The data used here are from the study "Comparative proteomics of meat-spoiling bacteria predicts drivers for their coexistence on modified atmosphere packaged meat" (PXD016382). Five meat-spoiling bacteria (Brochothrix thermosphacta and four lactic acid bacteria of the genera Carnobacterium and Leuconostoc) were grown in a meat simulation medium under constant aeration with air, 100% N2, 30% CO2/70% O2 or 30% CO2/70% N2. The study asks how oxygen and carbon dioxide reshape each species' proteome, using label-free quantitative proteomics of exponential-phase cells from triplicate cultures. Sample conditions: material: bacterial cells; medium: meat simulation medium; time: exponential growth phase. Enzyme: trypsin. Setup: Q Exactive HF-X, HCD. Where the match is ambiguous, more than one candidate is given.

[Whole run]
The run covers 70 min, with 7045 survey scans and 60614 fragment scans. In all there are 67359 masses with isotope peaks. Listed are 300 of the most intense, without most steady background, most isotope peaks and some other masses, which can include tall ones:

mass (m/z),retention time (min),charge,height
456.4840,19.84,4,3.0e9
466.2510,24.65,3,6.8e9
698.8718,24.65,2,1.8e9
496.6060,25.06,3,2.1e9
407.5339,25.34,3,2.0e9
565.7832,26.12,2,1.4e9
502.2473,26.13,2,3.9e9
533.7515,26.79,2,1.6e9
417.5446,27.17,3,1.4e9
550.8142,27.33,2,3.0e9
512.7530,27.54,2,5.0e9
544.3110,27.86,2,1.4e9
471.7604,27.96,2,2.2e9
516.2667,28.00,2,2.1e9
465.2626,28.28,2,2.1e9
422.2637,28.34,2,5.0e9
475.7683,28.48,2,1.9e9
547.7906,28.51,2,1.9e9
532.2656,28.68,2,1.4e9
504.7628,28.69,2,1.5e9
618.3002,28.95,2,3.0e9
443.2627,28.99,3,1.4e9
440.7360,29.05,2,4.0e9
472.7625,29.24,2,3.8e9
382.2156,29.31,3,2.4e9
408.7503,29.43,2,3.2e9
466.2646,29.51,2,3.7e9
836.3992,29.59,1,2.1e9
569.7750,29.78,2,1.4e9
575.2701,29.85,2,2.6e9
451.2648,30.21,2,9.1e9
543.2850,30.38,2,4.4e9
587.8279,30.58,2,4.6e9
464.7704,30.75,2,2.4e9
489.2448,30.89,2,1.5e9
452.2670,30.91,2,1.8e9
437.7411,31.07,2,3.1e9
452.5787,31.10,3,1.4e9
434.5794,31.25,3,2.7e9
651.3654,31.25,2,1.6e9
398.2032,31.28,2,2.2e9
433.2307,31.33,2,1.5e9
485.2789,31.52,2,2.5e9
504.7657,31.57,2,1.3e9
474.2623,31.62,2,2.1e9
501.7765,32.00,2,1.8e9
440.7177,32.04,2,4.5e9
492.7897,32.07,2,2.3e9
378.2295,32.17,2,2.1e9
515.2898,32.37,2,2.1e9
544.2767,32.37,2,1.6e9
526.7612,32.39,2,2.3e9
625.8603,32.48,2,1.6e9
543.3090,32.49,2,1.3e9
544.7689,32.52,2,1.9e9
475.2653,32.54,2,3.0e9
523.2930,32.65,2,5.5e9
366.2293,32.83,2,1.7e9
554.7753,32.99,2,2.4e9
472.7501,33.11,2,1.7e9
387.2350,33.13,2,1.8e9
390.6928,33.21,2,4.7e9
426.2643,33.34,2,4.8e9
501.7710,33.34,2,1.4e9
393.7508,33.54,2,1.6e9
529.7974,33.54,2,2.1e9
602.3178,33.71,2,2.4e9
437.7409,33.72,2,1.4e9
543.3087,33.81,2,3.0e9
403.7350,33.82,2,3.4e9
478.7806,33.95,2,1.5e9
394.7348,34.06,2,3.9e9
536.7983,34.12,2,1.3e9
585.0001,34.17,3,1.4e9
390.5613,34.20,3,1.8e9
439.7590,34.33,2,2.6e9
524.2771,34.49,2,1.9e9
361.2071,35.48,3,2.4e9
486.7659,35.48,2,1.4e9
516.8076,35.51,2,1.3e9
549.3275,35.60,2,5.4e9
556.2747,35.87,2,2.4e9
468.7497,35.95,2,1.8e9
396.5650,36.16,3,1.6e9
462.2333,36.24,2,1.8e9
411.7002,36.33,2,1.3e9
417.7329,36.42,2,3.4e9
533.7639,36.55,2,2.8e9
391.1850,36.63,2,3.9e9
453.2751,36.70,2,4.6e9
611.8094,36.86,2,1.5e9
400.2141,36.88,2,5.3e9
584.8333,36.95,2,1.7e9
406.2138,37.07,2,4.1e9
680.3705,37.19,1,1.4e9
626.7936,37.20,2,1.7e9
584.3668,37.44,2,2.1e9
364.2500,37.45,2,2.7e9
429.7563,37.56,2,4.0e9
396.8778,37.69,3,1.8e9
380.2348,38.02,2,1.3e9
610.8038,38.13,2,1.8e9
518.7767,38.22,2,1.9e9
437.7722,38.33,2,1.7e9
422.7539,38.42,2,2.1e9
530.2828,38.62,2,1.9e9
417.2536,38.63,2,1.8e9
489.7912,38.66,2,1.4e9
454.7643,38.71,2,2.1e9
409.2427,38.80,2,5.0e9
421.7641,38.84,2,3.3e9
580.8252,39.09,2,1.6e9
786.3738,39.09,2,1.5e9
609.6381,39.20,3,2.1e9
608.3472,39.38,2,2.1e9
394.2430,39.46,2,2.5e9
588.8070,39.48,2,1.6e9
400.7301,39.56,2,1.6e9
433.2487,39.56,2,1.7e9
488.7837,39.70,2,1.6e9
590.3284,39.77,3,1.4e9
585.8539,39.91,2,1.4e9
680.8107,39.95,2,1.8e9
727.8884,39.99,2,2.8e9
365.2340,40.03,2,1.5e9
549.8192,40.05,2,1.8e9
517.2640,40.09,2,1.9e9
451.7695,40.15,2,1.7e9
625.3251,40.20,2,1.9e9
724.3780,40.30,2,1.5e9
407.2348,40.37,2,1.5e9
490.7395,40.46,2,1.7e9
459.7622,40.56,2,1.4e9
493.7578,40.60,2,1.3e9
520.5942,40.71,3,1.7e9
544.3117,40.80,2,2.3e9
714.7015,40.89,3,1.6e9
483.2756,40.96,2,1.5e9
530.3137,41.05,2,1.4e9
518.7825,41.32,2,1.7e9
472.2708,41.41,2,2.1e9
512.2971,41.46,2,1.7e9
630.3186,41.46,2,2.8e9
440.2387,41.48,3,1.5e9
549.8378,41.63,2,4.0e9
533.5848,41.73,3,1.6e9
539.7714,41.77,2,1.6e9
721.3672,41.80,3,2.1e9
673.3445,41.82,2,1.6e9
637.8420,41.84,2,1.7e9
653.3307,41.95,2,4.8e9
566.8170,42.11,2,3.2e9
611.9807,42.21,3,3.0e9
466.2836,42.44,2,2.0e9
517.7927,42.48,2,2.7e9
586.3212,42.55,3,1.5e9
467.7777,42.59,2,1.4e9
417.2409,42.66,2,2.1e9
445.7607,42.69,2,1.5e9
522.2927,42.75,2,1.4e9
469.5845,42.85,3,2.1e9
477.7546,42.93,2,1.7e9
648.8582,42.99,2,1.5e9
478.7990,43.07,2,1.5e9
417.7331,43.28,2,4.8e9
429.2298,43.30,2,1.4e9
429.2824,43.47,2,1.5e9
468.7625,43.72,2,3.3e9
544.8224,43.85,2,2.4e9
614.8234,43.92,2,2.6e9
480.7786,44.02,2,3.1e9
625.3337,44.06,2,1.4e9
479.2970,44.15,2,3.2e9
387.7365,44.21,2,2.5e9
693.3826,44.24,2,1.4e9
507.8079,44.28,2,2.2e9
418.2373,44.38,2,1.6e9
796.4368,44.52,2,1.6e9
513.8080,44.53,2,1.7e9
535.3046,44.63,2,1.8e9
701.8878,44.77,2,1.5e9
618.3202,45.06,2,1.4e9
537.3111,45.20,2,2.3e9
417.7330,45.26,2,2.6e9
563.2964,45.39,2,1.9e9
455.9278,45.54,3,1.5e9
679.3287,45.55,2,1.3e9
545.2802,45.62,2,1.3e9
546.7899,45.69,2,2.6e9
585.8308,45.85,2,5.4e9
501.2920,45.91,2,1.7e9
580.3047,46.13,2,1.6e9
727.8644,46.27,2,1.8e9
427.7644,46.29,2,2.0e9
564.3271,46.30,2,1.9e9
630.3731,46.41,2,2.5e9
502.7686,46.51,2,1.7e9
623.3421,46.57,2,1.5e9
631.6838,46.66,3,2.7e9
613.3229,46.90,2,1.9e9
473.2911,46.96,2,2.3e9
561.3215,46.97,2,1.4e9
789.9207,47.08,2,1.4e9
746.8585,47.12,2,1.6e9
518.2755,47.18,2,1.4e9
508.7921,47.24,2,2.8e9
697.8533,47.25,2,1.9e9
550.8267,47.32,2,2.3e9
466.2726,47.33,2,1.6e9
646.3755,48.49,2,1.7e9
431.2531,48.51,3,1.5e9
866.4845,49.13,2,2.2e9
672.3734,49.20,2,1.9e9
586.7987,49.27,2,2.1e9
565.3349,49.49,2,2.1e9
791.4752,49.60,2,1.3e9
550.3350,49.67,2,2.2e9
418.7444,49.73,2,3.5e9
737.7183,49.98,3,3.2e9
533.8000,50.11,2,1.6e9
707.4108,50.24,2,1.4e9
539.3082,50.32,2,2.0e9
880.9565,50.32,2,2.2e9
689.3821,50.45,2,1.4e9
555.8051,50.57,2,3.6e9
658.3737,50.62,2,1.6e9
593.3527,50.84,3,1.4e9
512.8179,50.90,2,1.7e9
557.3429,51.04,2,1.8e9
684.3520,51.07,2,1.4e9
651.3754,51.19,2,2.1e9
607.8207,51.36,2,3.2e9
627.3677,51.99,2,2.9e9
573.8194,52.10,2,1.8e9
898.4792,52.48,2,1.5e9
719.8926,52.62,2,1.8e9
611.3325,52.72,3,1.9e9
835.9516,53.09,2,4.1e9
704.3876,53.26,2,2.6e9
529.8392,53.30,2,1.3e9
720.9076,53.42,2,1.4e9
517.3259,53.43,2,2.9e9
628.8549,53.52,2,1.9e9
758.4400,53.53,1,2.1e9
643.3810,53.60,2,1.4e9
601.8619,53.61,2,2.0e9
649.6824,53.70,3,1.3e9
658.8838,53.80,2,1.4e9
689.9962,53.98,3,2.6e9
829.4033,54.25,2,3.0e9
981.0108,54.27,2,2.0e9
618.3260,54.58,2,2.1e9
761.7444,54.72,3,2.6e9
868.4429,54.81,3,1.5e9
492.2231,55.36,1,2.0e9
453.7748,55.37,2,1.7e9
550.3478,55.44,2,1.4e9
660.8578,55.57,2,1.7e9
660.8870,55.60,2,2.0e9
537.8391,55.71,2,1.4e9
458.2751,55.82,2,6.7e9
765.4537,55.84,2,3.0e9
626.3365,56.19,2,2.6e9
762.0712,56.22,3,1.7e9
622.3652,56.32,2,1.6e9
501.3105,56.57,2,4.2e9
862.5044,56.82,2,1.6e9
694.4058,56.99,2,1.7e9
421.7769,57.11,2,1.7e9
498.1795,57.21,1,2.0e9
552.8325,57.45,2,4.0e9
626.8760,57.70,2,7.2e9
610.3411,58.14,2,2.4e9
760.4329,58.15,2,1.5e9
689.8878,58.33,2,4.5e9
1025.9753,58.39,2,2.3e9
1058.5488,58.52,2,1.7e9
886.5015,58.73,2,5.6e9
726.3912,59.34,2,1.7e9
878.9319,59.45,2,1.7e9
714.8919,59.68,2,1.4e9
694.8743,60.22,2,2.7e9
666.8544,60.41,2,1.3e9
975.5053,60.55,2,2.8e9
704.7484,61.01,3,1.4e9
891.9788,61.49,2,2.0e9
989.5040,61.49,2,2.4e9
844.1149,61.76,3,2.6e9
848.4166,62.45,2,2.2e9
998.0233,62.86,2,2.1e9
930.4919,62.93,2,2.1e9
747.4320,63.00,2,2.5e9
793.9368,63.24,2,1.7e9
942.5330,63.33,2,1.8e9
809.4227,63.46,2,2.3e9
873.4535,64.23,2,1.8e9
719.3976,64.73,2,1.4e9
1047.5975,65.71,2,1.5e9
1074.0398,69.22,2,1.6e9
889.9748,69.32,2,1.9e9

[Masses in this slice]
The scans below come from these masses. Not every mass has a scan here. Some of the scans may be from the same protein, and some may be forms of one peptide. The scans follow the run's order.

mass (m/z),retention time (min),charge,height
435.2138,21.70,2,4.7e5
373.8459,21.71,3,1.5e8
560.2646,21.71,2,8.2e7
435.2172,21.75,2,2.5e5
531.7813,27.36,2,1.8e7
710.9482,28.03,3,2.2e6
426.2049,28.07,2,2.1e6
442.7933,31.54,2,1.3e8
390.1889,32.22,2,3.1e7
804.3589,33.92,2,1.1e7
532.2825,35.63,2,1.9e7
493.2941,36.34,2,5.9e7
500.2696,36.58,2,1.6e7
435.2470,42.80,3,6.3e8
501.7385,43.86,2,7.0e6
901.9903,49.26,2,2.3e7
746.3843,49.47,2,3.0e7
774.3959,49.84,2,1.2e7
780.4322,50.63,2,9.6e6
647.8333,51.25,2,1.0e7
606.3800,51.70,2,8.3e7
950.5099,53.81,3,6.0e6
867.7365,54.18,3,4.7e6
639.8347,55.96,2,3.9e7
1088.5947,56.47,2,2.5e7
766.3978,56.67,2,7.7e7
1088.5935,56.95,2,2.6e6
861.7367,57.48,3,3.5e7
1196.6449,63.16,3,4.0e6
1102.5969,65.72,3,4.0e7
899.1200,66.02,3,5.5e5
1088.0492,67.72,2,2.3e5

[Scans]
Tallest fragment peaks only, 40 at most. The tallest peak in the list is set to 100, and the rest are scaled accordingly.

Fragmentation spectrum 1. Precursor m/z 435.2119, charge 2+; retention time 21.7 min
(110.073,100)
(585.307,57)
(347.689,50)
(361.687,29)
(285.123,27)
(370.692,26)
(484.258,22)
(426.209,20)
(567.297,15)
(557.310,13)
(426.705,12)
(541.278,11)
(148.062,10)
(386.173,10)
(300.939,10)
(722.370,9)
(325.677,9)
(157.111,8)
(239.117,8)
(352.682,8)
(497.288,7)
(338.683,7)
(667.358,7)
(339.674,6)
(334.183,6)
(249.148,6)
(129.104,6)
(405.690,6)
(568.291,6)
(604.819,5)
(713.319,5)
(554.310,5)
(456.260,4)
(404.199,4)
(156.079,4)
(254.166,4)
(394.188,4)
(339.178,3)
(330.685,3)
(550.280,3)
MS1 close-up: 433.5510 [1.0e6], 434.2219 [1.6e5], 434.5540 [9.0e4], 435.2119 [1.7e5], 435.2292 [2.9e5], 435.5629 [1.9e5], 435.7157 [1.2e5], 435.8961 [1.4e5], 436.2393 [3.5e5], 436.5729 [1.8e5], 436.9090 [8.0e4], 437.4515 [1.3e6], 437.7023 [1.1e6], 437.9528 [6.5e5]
Plausible peptides:
1. RPTETHE: 0.90
Marked peaks: immonium H 110.073; y1 148.062; internal TH 239.117; b2 254.166; y2 285.123; b6-18^2 352.682; b6^2 361.687; y3 386.173; p-18^2 426.209; p-17^2 426.705; a4 456.260; b4 484.258; a5 557.310; b5-18 567.297; b5 585.307; y6 713.319; b6 722.370

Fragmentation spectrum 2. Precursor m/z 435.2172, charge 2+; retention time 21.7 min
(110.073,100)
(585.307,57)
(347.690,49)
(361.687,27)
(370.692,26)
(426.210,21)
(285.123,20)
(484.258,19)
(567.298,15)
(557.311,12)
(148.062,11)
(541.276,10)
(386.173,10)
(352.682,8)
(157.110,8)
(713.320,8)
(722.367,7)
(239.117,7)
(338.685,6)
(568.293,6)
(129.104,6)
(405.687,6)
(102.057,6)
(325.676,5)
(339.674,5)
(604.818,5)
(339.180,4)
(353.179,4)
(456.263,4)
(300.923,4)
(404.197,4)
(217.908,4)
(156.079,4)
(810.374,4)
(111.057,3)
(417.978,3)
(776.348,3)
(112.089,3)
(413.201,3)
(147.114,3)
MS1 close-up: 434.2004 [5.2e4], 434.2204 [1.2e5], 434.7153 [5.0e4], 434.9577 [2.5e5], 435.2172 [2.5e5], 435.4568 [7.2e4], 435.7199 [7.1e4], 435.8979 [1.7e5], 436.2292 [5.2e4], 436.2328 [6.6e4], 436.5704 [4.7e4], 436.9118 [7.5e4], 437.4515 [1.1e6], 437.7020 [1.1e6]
Same precursor as scan 1 and at about the same time. Recurring here: scan 1's b4, b5, b6, b6^2, y1, y2, y3 and y6.
Plausible peptides:
1. RPTETHE: 0.95
Marked peaks: immonium E 102.057; immonium H 110.073; immonium R-17 112.089; y1 148.062; internal TH 239.117; y2 285.123; b6-18^2 352.682; b6^2 361.687; y3 386.173; p-18^2 426.210; a4 456.263; b4 484.258; a5 557.311; b5-18 567.298; b5 585.307; y6 713.320; b6 722.367

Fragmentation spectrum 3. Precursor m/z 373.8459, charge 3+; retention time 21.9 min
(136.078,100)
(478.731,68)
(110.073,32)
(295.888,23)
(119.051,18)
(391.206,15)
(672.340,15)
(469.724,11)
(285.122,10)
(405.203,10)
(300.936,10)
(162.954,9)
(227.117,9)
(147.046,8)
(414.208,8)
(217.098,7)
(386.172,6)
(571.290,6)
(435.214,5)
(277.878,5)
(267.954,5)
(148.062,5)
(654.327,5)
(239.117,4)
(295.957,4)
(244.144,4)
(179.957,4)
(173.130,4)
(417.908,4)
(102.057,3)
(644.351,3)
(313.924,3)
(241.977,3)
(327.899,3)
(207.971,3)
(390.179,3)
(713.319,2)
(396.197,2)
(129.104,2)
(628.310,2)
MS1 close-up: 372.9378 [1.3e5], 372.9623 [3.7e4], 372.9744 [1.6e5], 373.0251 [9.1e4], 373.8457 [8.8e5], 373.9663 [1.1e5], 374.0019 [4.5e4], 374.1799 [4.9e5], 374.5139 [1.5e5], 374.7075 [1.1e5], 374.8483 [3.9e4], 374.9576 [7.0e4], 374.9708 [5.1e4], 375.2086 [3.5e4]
Relative to scan 2, the neutral mass is about 250.10 Da heavier. Shared peaks include that scan's y1, y2, y3 and y6.
Plausible peptides:
1. YSRPTETHE: 0.95
Marked peaks: immonium E 102.057; immonium H 110.073; immonium Y 136.078; y1 148.062; internal TH 239.117; internal SR 244.144; y2 285.122; y3 386.172; b3-17 390.179; y7^2 435.214; y8-18^2 469.724; y8^2 478.731; y6 713.319

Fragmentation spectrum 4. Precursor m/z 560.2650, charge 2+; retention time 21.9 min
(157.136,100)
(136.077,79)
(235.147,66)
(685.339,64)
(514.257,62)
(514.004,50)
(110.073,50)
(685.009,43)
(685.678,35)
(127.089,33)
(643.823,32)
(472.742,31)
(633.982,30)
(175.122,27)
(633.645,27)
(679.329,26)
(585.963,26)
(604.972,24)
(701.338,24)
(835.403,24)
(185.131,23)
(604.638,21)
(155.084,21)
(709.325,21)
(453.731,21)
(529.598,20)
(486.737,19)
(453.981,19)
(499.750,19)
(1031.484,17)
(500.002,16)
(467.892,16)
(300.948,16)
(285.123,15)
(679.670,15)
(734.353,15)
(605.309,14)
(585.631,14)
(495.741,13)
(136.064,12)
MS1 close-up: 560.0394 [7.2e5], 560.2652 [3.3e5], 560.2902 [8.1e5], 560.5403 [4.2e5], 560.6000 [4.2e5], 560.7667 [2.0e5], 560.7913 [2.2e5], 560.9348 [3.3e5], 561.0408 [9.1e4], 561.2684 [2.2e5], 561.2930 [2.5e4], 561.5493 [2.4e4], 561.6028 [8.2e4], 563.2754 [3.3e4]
Relative to scan 2, the neutral mass is about 250.10 Da heavier. Recurring here: that scan's y2. Shifted by that mass, divided by the ion's charge: scan 2's b4 to 734.353 (b6 here), b5 to 835.403 (b7 here), b6^2 to 486.737 (b8^2 here).
Plausible peptides:
1. YSRPTETHE: 0.60
Marked peaks: immonium H 110.073; immonium Y 136.077; y2 285.123; b8^2 486.737; b5 605.309; b6 734.353; b7 835.403

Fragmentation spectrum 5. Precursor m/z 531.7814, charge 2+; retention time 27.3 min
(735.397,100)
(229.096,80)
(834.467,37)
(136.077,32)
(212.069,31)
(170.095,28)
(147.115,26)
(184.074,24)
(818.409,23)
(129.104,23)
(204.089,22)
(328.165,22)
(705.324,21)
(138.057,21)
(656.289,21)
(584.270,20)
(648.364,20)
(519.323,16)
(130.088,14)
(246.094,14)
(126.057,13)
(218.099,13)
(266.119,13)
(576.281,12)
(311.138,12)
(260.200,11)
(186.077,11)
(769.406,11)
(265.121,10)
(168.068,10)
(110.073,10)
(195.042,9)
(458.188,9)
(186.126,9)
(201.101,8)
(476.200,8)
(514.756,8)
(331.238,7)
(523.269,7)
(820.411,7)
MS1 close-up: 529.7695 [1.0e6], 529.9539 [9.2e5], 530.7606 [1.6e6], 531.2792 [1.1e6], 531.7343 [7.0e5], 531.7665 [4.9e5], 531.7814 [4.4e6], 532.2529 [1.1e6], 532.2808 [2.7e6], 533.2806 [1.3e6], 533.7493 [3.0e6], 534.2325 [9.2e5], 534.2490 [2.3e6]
Plausible peptides:
1. NNVSESTAIK: 0.99
Marked peaks: y1-18 129.104; y1-17 130.088; y1 147.115; a2 201.101; b2-17 212.069; b2 229.096; y2 260.200; b3-17 311.138; b3 328.165; y3 331.238; y5 519.323; p-17^2 523.269; y6 648.364; y7 735.397; y8 834.467

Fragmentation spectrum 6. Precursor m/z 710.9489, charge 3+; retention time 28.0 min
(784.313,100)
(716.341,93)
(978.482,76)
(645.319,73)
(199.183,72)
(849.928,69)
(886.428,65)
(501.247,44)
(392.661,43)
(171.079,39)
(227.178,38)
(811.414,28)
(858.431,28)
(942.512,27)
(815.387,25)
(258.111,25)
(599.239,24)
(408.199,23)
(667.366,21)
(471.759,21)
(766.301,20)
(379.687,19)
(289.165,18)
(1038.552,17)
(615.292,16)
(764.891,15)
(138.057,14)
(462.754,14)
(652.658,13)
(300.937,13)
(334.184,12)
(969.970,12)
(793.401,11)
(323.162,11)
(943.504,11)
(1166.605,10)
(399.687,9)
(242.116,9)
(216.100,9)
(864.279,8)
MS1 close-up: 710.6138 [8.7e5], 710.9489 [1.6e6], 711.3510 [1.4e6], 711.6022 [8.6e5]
Plausible peptides: unassigned

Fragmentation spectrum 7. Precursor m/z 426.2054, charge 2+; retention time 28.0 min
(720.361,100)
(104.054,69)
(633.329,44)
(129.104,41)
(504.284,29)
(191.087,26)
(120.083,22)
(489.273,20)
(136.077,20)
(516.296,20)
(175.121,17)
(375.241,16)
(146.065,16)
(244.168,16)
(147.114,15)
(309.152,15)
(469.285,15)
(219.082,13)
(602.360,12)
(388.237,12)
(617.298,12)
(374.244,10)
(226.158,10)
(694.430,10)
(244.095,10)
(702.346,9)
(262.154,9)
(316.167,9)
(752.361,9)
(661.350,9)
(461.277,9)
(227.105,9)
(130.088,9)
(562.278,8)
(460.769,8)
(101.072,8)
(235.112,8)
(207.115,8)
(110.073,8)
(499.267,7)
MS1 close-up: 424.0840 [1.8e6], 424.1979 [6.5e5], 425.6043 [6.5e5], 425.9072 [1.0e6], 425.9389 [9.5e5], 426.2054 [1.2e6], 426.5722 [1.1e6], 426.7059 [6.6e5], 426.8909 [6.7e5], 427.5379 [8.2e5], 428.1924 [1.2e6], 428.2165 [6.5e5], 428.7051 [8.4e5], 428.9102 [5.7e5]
Plausible peptides:
1. MSEELSR: 0.99
Marked peaks: immonium M 104.054; y1 175.121; a2 191.087; b2 219.082; y2 262.154; y3 375.241; y4 504.284; y5 633.329; y6-18 702.346; y6 720.361

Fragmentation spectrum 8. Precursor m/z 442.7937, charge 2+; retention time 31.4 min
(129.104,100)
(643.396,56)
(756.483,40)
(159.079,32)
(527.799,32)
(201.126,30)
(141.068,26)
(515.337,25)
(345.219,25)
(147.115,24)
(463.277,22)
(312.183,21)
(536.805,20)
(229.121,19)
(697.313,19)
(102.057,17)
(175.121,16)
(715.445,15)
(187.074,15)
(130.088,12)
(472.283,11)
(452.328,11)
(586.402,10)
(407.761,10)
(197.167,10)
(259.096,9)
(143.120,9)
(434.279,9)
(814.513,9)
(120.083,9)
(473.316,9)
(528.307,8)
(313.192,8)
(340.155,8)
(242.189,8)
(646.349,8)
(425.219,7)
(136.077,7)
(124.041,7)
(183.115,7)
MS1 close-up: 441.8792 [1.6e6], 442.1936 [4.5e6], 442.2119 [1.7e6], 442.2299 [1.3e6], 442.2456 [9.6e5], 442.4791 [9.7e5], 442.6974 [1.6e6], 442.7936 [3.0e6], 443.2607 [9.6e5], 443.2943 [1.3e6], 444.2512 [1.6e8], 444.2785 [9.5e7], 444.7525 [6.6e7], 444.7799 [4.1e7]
Plausible peptides:
1. KLQAVGLR: 0.99
Marked peaks: y1 175.121; b2 242.189; internal LQA 313.192; p-17^2 434.279; y5 515.337; y6 643.396; y7 756.483

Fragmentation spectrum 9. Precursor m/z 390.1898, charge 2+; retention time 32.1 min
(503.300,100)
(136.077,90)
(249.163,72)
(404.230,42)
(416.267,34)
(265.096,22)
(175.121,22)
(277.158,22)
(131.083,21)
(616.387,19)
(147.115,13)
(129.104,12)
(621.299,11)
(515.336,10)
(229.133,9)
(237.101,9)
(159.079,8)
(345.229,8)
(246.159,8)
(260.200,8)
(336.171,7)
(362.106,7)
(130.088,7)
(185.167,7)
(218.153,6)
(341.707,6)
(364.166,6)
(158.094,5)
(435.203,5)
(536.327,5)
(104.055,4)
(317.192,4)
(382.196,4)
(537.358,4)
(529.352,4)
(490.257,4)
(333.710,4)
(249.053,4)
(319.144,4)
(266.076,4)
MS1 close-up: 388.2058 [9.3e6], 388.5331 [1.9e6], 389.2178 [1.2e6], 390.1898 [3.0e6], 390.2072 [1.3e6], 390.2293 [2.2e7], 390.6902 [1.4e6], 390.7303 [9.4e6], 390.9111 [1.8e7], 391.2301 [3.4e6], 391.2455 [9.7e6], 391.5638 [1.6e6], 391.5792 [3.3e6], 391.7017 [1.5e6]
Plausible peptides:
1. SAMDDLK: 0.90
Marked peaks: immonium M 104.055; y1-18 129.104; y1-17 130.088; a2 131.083; y1 147.115; b2 159.079; y2 260.200; y4 490.257; y5 621.299

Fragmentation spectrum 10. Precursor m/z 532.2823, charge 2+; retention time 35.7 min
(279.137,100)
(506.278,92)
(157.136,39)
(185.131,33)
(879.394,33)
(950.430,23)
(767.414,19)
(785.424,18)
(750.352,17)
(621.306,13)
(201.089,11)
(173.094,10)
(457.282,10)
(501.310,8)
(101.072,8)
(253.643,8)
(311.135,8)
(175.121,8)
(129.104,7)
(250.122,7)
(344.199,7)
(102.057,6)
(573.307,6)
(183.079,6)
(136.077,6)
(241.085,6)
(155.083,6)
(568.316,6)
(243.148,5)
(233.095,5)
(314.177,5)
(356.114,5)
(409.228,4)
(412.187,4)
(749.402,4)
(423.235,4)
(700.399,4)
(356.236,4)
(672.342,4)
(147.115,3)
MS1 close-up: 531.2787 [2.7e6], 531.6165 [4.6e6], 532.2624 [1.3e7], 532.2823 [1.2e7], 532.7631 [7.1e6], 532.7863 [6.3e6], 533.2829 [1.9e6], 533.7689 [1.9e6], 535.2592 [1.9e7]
Plausible peptides:
1. EAQTNKIPY: 0.40
Marked peaks: immonium Q 101.072; a1 102.057; immonium Y 136.077; a2 173.094; b2-18 183.079; b2 201.089; y2 279.137; b3-18 311.135; b4-18 412.187; y7-18^2 423.235; b6 672.342; b7-18 767.414; b7 785.424

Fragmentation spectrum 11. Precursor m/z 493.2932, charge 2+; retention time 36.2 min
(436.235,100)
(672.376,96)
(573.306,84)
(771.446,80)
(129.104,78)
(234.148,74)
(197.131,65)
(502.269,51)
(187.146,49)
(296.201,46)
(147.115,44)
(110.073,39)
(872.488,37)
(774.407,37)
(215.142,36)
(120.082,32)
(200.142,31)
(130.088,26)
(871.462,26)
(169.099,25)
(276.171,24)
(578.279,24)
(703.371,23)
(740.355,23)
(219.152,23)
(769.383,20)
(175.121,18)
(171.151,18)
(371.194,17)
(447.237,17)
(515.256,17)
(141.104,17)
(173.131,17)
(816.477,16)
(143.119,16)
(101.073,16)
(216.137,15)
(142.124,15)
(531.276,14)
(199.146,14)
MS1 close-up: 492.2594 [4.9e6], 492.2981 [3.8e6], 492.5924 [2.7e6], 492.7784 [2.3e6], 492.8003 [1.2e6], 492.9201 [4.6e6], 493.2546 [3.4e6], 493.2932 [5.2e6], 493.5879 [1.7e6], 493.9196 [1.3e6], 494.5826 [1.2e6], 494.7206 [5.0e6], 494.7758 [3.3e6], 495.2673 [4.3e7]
Plausible peptides:
1. ITVVAPETR: 0.99
Marked peaks: internal AP-28 141.104; internal AP 169.099; internal VV-28 171.151; y1 175.121; a2 187.146; b2-18 197.131; internal VV 199.146; b2 215.142; y2 276.171; b3-18 296.201; y4 502.269; y5 573.306; y6 672.376; y7 771.446; y8 872.488

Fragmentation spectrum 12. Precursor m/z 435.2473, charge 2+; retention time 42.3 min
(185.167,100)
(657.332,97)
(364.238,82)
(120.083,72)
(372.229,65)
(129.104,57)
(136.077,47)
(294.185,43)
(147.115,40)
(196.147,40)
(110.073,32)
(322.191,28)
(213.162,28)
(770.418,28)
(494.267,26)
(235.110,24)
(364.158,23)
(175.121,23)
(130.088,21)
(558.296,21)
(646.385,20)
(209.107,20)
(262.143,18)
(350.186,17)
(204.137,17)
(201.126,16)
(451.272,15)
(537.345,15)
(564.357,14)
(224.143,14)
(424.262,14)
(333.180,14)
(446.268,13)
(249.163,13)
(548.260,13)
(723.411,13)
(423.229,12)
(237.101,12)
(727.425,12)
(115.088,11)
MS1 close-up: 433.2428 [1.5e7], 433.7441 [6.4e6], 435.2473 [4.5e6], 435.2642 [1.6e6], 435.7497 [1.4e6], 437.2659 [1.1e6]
Plausible peptides:
1. VLYAEFK: 0.98
Marked peaks: immonium F 120.083; y1-18 129.104; y1-17 130.088; immonium Y 136.077; y1 147.115; a2 185.167; b2 213.162; internal YA 235.110; y2 294.185; y3 423.229; y4 494.267; b5-18 558.296; y5 657.332; y6 770.418

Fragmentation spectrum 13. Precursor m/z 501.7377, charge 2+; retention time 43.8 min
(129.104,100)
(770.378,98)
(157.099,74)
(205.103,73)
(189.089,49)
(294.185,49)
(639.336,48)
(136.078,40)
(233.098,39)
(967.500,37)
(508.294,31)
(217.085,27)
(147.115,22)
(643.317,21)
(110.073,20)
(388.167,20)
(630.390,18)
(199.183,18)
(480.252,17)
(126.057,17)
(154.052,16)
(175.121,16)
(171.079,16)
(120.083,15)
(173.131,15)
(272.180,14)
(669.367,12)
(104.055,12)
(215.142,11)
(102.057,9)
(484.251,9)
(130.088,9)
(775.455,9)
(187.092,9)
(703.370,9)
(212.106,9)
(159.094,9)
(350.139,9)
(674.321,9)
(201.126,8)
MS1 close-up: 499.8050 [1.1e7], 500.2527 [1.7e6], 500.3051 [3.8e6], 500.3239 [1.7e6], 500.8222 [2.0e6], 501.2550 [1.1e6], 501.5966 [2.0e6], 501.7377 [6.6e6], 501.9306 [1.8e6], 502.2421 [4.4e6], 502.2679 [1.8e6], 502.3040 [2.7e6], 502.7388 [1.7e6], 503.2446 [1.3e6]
Plausible peptides:
1. TMMMAVYR: 0.98
Marked peaks: immonium M 104.055; immonium Y 136.078; y1 175.121; a2 205.103; b2 233.098; y4 508.294; y5 639.336; y6 770.378

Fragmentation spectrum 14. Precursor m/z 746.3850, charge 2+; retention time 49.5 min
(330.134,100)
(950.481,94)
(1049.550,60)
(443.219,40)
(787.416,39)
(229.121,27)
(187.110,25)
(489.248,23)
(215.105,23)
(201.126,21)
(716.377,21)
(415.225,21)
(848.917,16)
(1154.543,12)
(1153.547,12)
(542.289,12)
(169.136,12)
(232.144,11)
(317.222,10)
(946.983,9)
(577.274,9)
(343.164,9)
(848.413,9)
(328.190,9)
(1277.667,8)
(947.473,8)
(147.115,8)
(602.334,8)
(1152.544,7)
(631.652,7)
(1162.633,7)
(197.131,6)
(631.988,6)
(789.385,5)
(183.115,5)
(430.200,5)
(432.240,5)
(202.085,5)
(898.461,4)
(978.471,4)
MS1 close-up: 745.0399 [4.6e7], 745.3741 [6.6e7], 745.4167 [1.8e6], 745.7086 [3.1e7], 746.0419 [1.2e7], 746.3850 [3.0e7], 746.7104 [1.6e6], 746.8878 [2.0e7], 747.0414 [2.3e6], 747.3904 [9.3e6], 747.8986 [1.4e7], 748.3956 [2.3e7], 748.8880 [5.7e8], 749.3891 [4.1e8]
Plausible peptides:
1. DVDIVYANIGAEGR: 0.99
Marked peaks: a2 187.110; internal DI-28 201.126; b2 215.105; internal DI 229.121; y2 232.144; internal VDI 328.190; b3 330.134; a4 415.225; b4 443.219; y5 489.248; b5 542.289; y6 602.334; y7 716.377; y8 787.416; y9 950.481; y10 1049.550; y11 1162.633; y12 1277.667

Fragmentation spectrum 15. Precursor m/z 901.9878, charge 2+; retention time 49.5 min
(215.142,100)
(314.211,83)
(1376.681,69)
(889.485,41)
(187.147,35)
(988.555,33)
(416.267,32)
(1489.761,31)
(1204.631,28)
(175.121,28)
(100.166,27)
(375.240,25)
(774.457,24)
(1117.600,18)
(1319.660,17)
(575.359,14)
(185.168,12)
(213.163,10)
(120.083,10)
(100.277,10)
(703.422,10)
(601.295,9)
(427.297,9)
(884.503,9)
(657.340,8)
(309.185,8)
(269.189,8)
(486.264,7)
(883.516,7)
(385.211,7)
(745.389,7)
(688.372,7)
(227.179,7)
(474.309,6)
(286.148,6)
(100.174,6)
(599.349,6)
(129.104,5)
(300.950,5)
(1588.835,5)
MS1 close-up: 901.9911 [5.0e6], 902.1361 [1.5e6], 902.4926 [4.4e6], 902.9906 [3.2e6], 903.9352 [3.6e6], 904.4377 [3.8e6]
Plausible peptides:
1. TLVLGDSEVDAQTVTVR: 0.99
Marked peaks: y1 175.121; internal LV-28 185.168; a2 187.147; internal LV 213.163; b2 215.142; b3 314.211; y3 375.240; internal VLGD 385.211; b4 427.297; y4 474.309; y9-17^2 486.264; y5 575.359; b6 599.349; y6 703.422; y14^2 745.389; y7 774.457; y8 889.485; y9 988.555; y10 1117.600; y11 1204.631; y12 1319.660; y13 1376.681; y14 1489.761; y15 1588.835

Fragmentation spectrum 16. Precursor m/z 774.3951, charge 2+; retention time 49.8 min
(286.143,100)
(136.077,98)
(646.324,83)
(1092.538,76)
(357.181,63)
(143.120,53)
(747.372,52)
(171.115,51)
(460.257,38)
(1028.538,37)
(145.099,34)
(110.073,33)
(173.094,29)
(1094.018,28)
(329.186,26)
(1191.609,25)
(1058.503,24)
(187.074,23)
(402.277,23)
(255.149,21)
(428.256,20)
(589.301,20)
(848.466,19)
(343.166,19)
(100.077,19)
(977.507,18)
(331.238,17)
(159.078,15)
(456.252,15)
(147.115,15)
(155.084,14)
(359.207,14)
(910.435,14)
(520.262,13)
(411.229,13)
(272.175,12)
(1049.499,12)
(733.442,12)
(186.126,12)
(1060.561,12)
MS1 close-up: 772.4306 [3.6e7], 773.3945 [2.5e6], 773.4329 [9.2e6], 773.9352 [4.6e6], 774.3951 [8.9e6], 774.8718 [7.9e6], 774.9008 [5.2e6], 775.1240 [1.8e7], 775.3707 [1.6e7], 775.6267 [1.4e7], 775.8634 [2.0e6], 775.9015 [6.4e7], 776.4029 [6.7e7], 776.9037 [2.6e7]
Plausible peptides:
1. GLDAVDEDAM(+15.99)IAALK: 0.99
Marked peaks: a2 143.120; y1 147.115; b2 171.115; b3 286.143; a4 329.186; y3 331.238; b4 357.181; y4 402.277; a5 428.256; b5 456.252; y7 733.442; y8 848.466; y9 977.507; y10-64 1028.538; y10 1092.538; y11 1191.609

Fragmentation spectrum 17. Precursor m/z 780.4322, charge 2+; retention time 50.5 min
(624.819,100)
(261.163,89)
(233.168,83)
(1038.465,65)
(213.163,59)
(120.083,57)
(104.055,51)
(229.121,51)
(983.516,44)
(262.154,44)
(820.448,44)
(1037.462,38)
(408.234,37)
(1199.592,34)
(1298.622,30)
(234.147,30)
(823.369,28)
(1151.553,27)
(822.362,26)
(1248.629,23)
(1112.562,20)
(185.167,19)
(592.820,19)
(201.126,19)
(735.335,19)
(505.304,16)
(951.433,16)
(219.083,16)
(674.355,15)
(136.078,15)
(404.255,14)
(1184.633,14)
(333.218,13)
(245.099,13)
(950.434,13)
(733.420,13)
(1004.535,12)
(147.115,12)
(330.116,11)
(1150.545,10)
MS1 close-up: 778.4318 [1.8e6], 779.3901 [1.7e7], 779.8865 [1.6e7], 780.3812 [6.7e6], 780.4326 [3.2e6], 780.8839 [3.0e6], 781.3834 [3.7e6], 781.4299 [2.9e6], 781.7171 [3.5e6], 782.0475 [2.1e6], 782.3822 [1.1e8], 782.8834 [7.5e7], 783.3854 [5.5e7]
Plausible peptides:
1. LVVPM(+15.99)LANTDTEIK: 0.90
Marked peaks: immonium M 104.055; y1 147.115; a2 185.167; b2 213.163; y11-64^2 592.820; y11^2 624.819; y12^2 674.355; y9 1004.535; y11-64 1184.633; y11 1248.629
Looks chimeric with: LDMSEYSDLTAVSK [z=2] - b2 229.121; y2 234.147; y3 333.218; y4 404.255; y5 505.304; y7 733.420; y8 820.448; y9 983.516; y10 1112.562; y11 1199.592

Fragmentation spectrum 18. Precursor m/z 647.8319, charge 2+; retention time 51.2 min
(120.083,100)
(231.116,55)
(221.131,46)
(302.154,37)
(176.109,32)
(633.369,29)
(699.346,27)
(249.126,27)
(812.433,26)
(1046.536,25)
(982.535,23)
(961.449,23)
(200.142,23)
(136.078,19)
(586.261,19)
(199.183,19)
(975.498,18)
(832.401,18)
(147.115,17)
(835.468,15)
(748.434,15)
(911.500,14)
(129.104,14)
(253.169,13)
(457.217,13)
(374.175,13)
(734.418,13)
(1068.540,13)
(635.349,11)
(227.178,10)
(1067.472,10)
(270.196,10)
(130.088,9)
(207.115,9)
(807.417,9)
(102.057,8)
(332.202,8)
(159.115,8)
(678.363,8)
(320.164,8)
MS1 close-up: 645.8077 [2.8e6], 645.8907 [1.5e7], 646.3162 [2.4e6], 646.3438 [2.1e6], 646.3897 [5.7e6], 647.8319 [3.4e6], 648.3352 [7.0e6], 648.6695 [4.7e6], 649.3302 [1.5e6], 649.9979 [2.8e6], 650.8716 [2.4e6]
Plausible peptides:
1. FTAYLIEM(+15.99)YK: 0.99
Marked peaks: immonium E 102.057; immonium F 120.083; y1-18 129.104; y1-17 130.088; immonium Y 136.078; y1 147.115; internal LI-28 199.183; a2 221.131; internal LI 227.178; b2-18 231.116; b2 249.126; b3-18 302.154; b3 320.164; y3 457.217; y4 586.261; y5-64 635.349; y5 699.346; y6-64 748.434; y6 812.433; y7-64 911.500; y7 975.498; y8-64 982.535; y8 1046.536

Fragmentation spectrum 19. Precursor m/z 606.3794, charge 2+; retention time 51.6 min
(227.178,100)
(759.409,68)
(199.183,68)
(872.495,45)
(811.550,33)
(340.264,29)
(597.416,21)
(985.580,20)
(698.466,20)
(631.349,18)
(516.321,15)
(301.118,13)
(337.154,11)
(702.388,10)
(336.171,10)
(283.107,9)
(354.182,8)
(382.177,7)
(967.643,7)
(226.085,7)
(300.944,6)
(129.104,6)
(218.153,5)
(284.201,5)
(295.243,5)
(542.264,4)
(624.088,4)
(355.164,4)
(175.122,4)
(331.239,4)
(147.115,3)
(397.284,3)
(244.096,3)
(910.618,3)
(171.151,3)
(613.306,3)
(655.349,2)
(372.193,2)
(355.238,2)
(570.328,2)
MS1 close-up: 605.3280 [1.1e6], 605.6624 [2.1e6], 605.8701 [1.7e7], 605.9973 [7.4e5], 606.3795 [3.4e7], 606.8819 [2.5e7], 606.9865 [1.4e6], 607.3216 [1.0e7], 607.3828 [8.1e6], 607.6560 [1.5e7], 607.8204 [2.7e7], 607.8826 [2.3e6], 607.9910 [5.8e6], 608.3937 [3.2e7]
Plausible peptides:
1. LLILGAN(+0.98)GQIAK: 0.99
Marked peaks: y1-18 129.104; y1 147.115; a2 199.183; y2 218.153; b2 227.178; internal GAN(+0.98) 244.096; internal ILG 284.201; internal N(+0.98)GQ 301.118; y3 331.239; b3 340.264; internal ILGA 355.238; internal LILG 397.284; y5 516.321; y6 631.349; y7 702.388; y8 759.409; y9 872.495; y10 985.580

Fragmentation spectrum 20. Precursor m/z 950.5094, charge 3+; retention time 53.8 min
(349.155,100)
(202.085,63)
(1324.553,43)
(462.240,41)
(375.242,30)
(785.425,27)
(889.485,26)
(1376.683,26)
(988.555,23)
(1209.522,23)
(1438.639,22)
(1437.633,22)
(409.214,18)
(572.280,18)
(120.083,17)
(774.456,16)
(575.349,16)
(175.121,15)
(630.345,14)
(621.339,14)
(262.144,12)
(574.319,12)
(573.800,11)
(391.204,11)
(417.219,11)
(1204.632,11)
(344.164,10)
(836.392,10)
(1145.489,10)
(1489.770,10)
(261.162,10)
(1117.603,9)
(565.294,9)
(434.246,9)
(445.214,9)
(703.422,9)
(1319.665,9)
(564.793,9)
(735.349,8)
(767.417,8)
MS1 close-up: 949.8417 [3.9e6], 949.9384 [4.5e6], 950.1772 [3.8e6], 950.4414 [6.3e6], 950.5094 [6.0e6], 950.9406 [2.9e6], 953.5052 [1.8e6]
Plausible peptides:
1. EAQTNKIPYTLVLGDSEVDAQTVTVR via the M+2 peak: 0.99
Marked peaks: y1 175.121; internal QTN 344.164; y3 375.242; b10-18^2 564.793; b10-18^2 M+1 565.294; b10^2 573.800; b11-18^2 621.339; b11^2 630.345; y6 703.422; b7-18 767.417; y7 774.456; b7 785.425; y8 889.485; y9 988.555; y10 1117.603; y11 1204.632; y12 1319.665; y13 1376.683; y14 1489.770

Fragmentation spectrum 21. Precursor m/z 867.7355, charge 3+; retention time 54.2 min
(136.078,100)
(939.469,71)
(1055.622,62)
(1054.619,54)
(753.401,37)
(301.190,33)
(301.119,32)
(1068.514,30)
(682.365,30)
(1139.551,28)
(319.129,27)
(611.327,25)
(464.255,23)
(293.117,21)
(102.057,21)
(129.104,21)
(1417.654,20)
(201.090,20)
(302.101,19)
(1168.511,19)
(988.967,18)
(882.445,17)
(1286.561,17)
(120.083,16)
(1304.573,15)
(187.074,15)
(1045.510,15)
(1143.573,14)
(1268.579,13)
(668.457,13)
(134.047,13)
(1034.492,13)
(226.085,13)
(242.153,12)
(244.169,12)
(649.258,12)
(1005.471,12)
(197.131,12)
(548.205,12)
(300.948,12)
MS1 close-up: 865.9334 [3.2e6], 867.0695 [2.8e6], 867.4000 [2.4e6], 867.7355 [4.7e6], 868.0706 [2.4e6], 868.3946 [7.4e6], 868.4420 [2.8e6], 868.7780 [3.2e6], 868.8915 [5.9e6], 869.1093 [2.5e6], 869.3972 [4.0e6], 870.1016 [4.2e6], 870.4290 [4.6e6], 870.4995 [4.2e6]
Plausible peptides:
1. SAM(+15.99)DDLKLDYYEAEGEAAFYGPK via the M+2 peak: 0.99
Marked peaks: immonium E 102.057; immonium F 120.083; y1-18 129.104; immonium Y 136.078; internal EG 187.074; internal EA 201.090; y2 244.169; internal YE 293.117; y3 301.190; y4 464.255; y5 611.327; b6 649.258; y6 682.365; y7 753.401; y8 882.445; y9 939.469; b9 1005.471; y10 1068.514; y11 1139.551

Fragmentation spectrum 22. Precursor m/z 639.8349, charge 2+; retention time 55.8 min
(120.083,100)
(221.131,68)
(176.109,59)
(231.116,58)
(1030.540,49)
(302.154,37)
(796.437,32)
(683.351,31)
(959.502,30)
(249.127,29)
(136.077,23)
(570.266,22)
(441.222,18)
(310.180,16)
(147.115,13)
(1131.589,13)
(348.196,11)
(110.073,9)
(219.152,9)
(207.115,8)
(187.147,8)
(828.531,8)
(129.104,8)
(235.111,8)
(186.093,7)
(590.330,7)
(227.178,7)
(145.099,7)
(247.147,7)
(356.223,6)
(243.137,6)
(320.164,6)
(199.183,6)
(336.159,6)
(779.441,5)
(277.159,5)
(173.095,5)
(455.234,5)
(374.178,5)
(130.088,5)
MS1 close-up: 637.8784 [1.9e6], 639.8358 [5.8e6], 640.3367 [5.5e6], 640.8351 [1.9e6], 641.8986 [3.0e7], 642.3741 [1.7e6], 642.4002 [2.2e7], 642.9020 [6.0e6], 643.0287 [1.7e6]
Relative to scan 18, this peptide measures about 15.99 Da lighter. The peaks in common include that scan's b2, b3 and y1. Moved by the same mass: that scan's y3 to 441.222, y4 to 570.266, y5 to 683.351, y6 to 796.437, y7 to 959.502.
Plausible peptides:
1. FTAYLIEMYK: 0.99
Marked peaks: immonium F 120.083; y1-18 129.104; y1-17 130.088; immonium Y 136.077; internal TA-28 145.099; y1 147.115; internal TA 173.095; internal LI-28 199.183; internal AY-28 207.115; a2 221.131; internal LI 227.178; b2-18 231.116; internal AY 235.111; internal IE 243.137; b2 249.127; internal YL 277.159; b3-18 302.154; y2 310.180; b3 320.164; internal TAY 336.159; internal AYL 348.196; internal LIE 356.223; internal IEM 374.178; y3 441.222; y4 570.266; y5 683.351; y6 796.437; y7 959.502; y8 1030.540; y9 1131.589

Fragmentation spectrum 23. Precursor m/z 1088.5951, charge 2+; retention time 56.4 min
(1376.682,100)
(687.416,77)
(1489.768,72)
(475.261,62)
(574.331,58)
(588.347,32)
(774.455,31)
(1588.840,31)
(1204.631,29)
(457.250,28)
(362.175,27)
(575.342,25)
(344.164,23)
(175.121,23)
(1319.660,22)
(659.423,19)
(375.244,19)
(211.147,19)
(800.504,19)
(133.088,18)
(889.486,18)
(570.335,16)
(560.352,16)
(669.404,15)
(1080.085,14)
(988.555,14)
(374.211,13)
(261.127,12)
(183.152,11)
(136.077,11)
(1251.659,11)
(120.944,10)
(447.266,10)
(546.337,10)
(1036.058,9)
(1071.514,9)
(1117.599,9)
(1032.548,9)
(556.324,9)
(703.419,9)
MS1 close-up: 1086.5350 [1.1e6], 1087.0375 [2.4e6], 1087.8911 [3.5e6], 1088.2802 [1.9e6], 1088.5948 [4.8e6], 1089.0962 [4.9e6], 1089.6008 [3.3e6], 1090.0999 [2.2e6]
Against scan 15, the neutral mass is about 373.21 Da heavier. Recurring here: scan 15's y8, y9, y10, y11, y12, y13, y14 and y15. Moved by the same mass: that scan's b2 to 588.347 (b5 here), b3 to 687.416 (b6 here), b4 to 800.504 (b7 here).
Plausible peptides:
1. IPYTLVLGDSEVDAQTVTVR: 0.99
Marked peaks: immonium Y 136.077; y1 175.121; a2 183.152; b2 211.147; internal PY 261.127; internal PYT-18 344.164; internal PYT 362.175; b3 374.211; y3 375.244; a4 447.266; b4-18 457.250; b4 475.261; a5 560.352; b5-18 570.335; internal PYTLV 574.331; b5 588.347; a6 659.423; b6-18 669.404; b6 687.416; y6 703.419; y7 774.455; b7 800.504; y8 889.486; y9 988.555; p-17^2 1080.085; y10 1117.599; y11 1204.631; y12 1319.660; y13 1376.682; y14 1489.768; y15 1588.840

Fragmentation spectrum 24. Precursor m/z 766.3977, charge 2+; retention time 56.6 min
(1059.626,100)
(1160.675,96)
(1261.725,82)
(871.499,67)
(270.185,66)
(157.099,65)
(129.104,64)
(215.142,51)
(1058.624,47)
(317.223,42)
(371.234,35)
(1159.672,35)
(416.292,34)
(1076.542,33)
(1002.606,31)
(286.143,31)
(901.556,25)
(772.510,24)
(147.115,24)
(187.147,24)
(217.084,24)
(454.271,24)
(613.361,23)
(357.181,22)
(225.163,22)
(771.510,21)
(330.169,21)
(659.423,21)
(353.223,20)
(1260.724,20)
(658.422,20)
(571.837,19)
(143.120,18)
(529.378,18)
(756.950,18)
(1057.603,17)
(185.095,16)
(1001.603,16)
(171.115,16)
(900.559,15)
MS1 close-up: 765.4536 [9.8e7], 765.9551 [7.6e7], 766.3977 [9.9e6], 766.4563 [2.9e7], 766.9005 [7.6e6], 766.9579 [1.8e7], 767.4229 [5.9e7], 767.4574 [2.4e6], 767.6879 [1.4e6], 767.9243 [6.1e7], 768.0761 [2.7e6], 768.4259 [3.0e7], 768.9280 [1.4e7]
Relative to scan 16, this peptide measures about 15.99 Da lighter. The peaks in common include scan 16's b2, b3, b4 and y1. Moved by the same mass: scan 16's y10 to 1076.542.
Plausible peptides:
1. GLDAVDEDAMIAALK: 0.90
Marked peaks: y1-18 129.104; a2 143.120; y1 147.115; b2 171.115; b3 286.143; b4 357.181; y10 1076.542
Looks chimeric with: GVLTTGTEIEIVGLK [z=2] - b2 157.099; b3 270.185; y3 317.223; b4 371.234; y4 416.292; y5 529.378; y6 658.422; y7 771.510; y9 1001.603; y10 1058.624; y11 1159.672; y12 1260.724

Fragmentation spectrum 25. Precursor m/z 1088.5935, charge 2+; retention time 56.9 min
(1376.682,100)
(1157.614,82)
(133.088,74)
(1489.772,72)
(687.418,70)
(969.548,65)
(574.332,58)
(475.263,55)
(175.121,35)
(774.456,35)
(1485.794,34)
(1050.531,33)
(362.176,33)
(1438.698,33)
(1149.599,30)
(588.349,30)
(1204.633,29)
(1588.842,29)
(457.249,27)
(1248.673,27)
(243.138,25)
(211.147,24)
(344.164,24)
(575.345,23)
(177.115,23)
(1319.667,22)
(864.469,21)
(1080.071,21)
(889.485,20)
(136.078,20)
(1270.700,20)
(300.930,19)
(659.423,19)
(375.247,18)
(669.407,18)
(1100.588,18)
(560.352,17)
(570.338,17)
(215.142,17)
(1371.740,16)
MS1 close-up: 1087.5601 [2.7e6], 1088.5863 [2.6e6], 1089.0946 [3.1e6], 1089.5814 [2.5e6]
The same precursor as scan 23. The peaks in common include that scan's y1, y7, y8, y11, y12, y13, y14 and y15.
Plausible peptides:
1. IPYTLVLGDSEVDAQTVTVR: 0.99
Marked peaks: immonium Y 136.078; y1 175.121; b2 211.147; internal TL 215.142; internal PYT-18 344.164; internal PYT 362.176; b4-18 457.249; b4 475.263; a5 560.352; b5-18 570.338; internal PYTLV 574.332; b5 588.349; a6 659.423; b6-18 669.407; b6 687.418; y7 774.456; y8 889.485; p-17^2 1080.071; y10-17 1100.588; y11 1204.633; y12 1319.667; y13 1376.682; y14 1489.772; y15 1588.842
Looks chimeric with: IDTYTVNTIGMPQDVLIER [z=2] - y8 969.548; y10 1157.614; y11 1270.700; y13 1485.794

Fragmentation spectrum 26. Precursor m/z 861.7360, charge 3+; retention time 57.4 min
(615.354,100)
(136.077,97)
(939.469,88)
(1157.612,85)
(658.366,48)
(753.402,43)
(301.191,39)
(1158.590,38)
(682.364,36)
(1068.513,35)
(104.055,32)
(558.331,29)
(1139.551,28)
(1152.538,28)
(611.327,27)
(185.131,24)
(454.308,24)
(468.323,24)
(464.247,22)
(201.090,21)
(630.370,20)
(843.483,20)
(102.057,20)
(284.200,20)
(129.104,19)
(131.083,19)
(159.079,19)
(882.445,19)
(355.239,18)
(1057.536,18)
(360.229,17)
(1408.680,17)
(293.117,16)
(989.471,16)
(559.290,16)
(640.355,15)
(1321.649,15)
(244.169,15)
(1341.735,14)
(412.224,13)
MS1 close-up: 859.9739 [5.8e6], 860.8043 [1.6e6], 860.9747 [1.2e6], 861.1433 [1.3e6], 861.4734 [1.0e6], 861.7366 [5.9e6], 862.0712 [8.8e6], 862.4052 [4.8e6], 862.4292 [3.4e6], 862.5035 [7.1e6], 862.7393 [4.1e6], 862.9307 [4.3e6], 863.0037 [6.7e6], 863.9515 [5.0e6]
Plausible peptides:
1. SAMDDLKLDYYEAEGEAAFYGPK: 0.99
Marked peaks: immonium E 102.057; immonium M 104.055; y1-18 129.104; a2 131.083; immonium Y 136.077; b2 159.079; internal EA 201.090; y2 244.169; internal YE 293.117; y3 301.191; y5 611.327; y6 682.364; y7 753.402; y8 882.445; y9 939.469; b9 989.471; y10 1068.513; y11 1139.551; b10 1152.538
Looks chimeric with: IAMSYTSDDYIGFLK [z=2] - b2 185.131; y9 1057.536; y10 1158.590; y11 1321.649; y12 1408.680

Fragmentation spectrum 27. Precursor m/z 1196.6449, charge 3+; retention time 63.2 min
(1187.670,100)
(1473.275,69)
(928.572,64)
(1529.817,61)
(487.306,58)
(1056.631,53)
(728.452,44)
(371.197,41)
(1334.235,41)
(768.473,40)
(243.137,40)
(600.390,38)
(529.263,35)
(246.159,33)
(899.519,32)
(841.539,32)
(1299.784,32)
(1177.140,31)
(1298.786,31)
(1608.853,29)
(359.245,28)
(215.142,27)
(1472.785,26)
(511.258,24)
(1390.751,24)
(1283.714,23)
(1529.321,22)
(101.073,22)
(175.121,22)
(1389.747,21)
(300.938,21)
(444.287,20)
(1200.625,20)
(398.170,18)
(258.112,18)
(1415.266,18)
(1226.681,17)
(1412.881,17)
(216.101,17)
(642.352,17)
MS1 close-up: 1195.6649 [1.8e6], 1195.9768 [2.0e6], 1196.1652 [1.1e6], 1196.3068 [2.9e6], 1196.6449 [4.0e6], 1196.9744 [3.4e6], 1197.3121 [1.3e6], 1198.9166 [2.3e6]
Plausible peptides:
1. IEQSALDYTIVRPN(+0.98)ELIDDNVMQSLQIQIAR via the M+1 peak: 0.45
2. IEQSALDYTIVRPNELIDDN(+0.98)VMQSLQIQIAR via the M+1 peak: 0.25
3. IEQSALDYTIVRPNELIDDNVMQSLQIQIAR via the M+2 peak: 0.20
A deamidated peptide is hard to tell from a heavier isotope of the unmodified one.
Marked peaks for the first candidate: immonium Q 101.073; y1 175.121; a2 215.142; internal QS 216.101; b2 243.137; y2 246.159; internal EQ 258.112; y3 359.245; b3 371.197; y4 487.306; b5-18 511.258; y5 600.390; b6 642.352; y6 728.452; y7 841.539; y8 928.572; y9 1056.631; y10 1187.670; b21^2 1200.625; y22^2 1283.714; y23^2 1334.235; b12 1389.747; b12 M+1 1390.751; y25^2 1473.275; y26^2 1529.817; y28^2 1608.853

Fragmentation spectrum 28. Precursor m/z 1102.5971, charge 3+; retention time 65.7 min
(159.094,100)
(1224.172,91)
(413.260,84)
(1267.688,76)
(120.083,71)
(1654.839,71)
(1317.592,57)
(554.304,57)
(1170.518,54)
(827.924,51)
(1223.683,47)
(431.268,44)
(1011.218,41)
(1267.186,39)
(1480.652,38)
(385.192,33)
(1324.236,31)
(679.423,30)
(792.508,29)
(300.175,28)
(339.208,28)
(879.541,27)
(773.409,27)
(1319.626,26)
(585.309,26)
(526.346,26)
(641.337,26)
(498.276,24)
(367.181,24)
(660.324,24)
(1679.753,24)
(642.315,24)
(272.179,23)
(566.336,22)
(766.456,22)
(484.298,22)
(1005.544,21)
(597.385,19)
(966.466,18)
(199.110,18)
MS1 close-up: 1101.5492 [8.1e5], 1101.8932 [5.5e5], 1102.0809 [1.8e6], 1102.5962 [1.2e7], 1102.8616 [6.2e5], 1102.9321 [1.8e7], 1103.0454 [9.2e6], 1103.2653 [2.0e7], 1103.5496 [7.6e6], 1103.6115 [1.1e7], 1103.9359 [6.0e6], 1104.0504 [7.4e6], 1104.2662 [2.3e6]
Plausible peptides:
1. GAFPTWLSPLQVQIIPVNLGAHGEYADGVQK: 0.60
Marked peaks: immonium F 120.083; immonium W 159.094; internal PLQ 339.208; internal PTW-18 367.181; internal PTW 385.192; y4 431.268; internal PTWL 498.276; internal PLQVQ 566.336; internal PTWLS 585.309; b6-18 642.315; b6 660.324; internal PLQVQI 679.423; b7 773.409; y16^2 827.924; y9 966.466; y23^2 1223.683; y24^2 1267.186; y24^2 M+1 1267.688; y16 1654.839
Looks chimeric with: LLWLAQYFGDDNQSPFYK [z=2] - b3 413.260; b4 526.346; y4 554.304; b5 597.385; y5 641.337; y10 1170.518; y11 1317.592; y12 1480.652; y14 1679.753

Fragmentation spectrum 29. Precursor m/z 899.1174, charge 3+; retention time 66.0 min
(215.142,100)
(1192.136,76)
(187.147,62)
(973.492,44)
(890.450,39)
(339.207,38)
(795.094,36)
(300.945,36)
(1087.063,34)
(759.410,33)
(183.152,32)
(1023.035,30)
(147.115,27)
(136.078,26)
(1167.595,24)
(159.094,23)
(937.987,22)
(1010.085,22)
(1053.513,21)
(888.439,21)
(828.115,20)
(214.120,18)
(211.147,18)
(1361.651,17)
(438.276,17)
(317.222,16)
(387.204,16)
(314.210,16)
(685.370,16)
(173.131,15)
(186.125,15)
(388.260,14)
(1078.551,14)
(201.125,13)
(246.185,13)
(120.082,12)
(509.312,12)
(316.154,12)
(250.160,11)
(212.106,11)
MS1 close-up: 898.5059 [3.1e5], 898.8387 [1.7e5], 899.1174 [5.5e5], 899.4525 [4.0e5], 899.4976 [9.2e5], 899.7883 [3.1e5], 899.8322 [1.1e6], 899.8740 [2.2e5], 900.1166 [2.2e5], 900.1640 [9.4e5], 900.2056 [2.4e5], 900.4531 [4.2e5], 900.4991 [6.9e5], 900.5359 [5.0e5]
Plausible peptides:
1. SLWANILGTIDNENTYMGDQAAAVK: 0.90
Marked peaks: immonium Y 136.078; y1 147.115; immonium W 159.094; a2 173.131; b2 201.125; internal AAA 214.120; y2 246.185; y3 317.222; b3 387.204; y4 388.260; b6 685.370; y8 759.410; y9 890.450; y10 1053.513

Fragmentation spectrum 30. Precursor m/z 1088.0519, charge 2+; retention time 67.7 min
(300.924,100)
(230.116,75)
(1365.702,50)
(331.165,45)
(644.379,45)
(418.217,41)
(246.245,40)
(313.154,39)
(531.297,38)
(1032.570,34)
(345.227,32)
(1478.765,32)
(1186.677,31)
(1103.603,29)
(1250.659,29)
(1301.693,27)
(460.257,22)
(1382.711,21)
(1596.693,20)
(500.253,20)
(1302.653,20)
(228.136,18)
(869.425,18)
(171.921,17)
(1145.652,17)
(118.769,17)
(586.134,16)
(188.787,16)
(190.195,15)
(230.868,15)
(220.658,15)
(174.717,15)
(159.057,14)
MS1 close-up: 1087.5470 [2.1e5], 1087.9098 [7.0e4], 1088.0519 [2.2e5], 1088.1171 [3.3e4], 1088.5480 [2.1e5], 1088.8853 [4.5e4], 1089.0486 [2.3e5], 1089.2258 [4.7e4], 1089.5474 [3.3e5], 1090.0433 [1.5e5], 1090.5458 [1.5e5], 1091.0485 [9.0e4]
Plausible peptides:
1. TQTMSFIDFQM(+15.99)AILADVAR via the M+1 peak: 0.99
Marked peaks: b2 230.116; b3-18 313.154; b3 331.165; y3 345.227; y4 460.257; y5 531.297; y6 644.379; y10 1103.603; y11-64 1186.677; y11 1250.659; y12-64 1301.693; y12 1365.702; y13 1478.765

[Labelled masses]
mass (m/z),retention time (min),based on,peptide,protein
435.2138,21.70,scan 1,RPTETHE,thrS
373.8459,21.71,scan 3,YSRPTETHE,thrS
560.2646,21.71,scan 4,YSRPTETHE (uncertain),"thrS, if the peptide is right"
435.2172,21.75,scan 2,RPTETHE,thrS
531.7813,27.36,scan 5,NNVSESTAIK,Predicted cell-wall-anchored protein SasA (LPXTG motif) (A0ABM9UYT9)
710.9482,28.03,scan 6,unassigned,-
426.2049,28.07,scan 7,MSEELSR,a variant or close relative of Small membrane protein (A0A9Q3SUK8)
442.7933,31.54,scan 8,KLQAVGLR,thrS
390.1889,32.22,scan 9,SAMDDLK,thrS
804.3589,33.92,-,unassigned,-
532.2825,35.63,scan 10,EAQTNKIPY (only a guess),"thrS, if the peptide is right"
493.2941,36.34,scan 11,ITVVAPETR,Small membrane protein (A0A9Q3SUK8)
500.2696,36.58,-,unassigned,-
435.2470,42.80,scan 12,VLYAEFK,Uncharacterized protein (A0A9Q3XT40)
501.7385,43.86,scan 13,TMMMAVYR,thrS
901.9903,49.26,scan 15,TLVLGDSEVDAQTVTVR,thrS
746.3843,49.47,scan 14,DVDIVYANIGAEGR,NAD(P)H-binding protein (A0A9Q3XVR1)
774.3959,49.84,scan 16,GLDAVDEDAM(+15.99)IAALK,NAD(P)H-binding protein (A0A9Q3XVR1)
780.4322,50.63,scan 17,LVVPM(+15.99)LANTDTEIK,NAD(P)H-binding protein (A0A9Q3XVR1)
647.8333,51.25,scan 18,FTAYLIEM(+15.99)YK,thrS
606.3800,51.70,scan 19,LLILGAN(+0.98)GQIAK,NAD(P)H-binding protein (A0A9Q3XVR1)
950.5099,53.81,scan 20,EAQTNKIPYTLVLGDSEVDAQTVTVR via the M+2 peak,thrS
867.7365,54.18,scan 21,SAM(+15.99)DDLKLDYYEAEGEAAFYGPK via the M+2 peak,thrS
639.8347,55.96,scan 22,FTAYLIEMYK,thrS
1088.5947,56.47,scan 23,IPYTLVLGDSEVDAQTVTVR,thrS
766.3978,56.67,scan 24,GLDAVDEDAMIAALK,NAD(P)H-binding protein (A0A9Q3XVR1)
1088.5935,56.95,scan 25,IPYTLVLGDSEVDAQTVTVR,thrS
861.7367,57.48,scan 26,SAMDDLKLDYYEAEGEAAFYGPK,thrS
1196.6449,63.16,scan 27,IEQSALDYTIVRPN(+0.98)ELIDDNVMQSLQIQIAR via the M+1 peak (uncertain),NAD(P)H-binding protein (A0A9Q3XVR1)
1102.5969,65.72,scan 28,GAFPTWLSPLQVQIIPVNLGAHGEYADGVQK (uncertain),"thrS, if the peptide is right"
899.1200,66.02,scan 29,SLWANILGTIDNENTYMGDQAAAVK,a variant or close relative of NAD(P)H-binding protein (A0A9Q3XVR1)
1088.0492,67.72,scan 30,TQTMSFIDFQM(+15.99)AILADVAR via the M+1 peak,thrS

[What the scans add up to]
- Scans 1, 2, 3, 8, 9, 13, 15, 18, 20, 21, 22, 23, 25, 26 and 30: 11 peptides of Threonine--tRNA ligase (thrS, A0A9Q3T008). These scans cover residues 408-415, 453-475, 532-541, 573-580, 596-621 and 628-655 of its 655 residues. Scans 4, 10 and 28 may belong here too.
- Scans 7 and 11: 2 peptides of Small membrane protein (C122C_0346, A0A9Q3SUK8) or of its close relatives.
- Scans 14, 16, 17, 19, 24, 27 and 29: 6 peptides of NAD(P)H-binding protein (C122C_0846, A0A9Q3XVR1) or of its close relatives.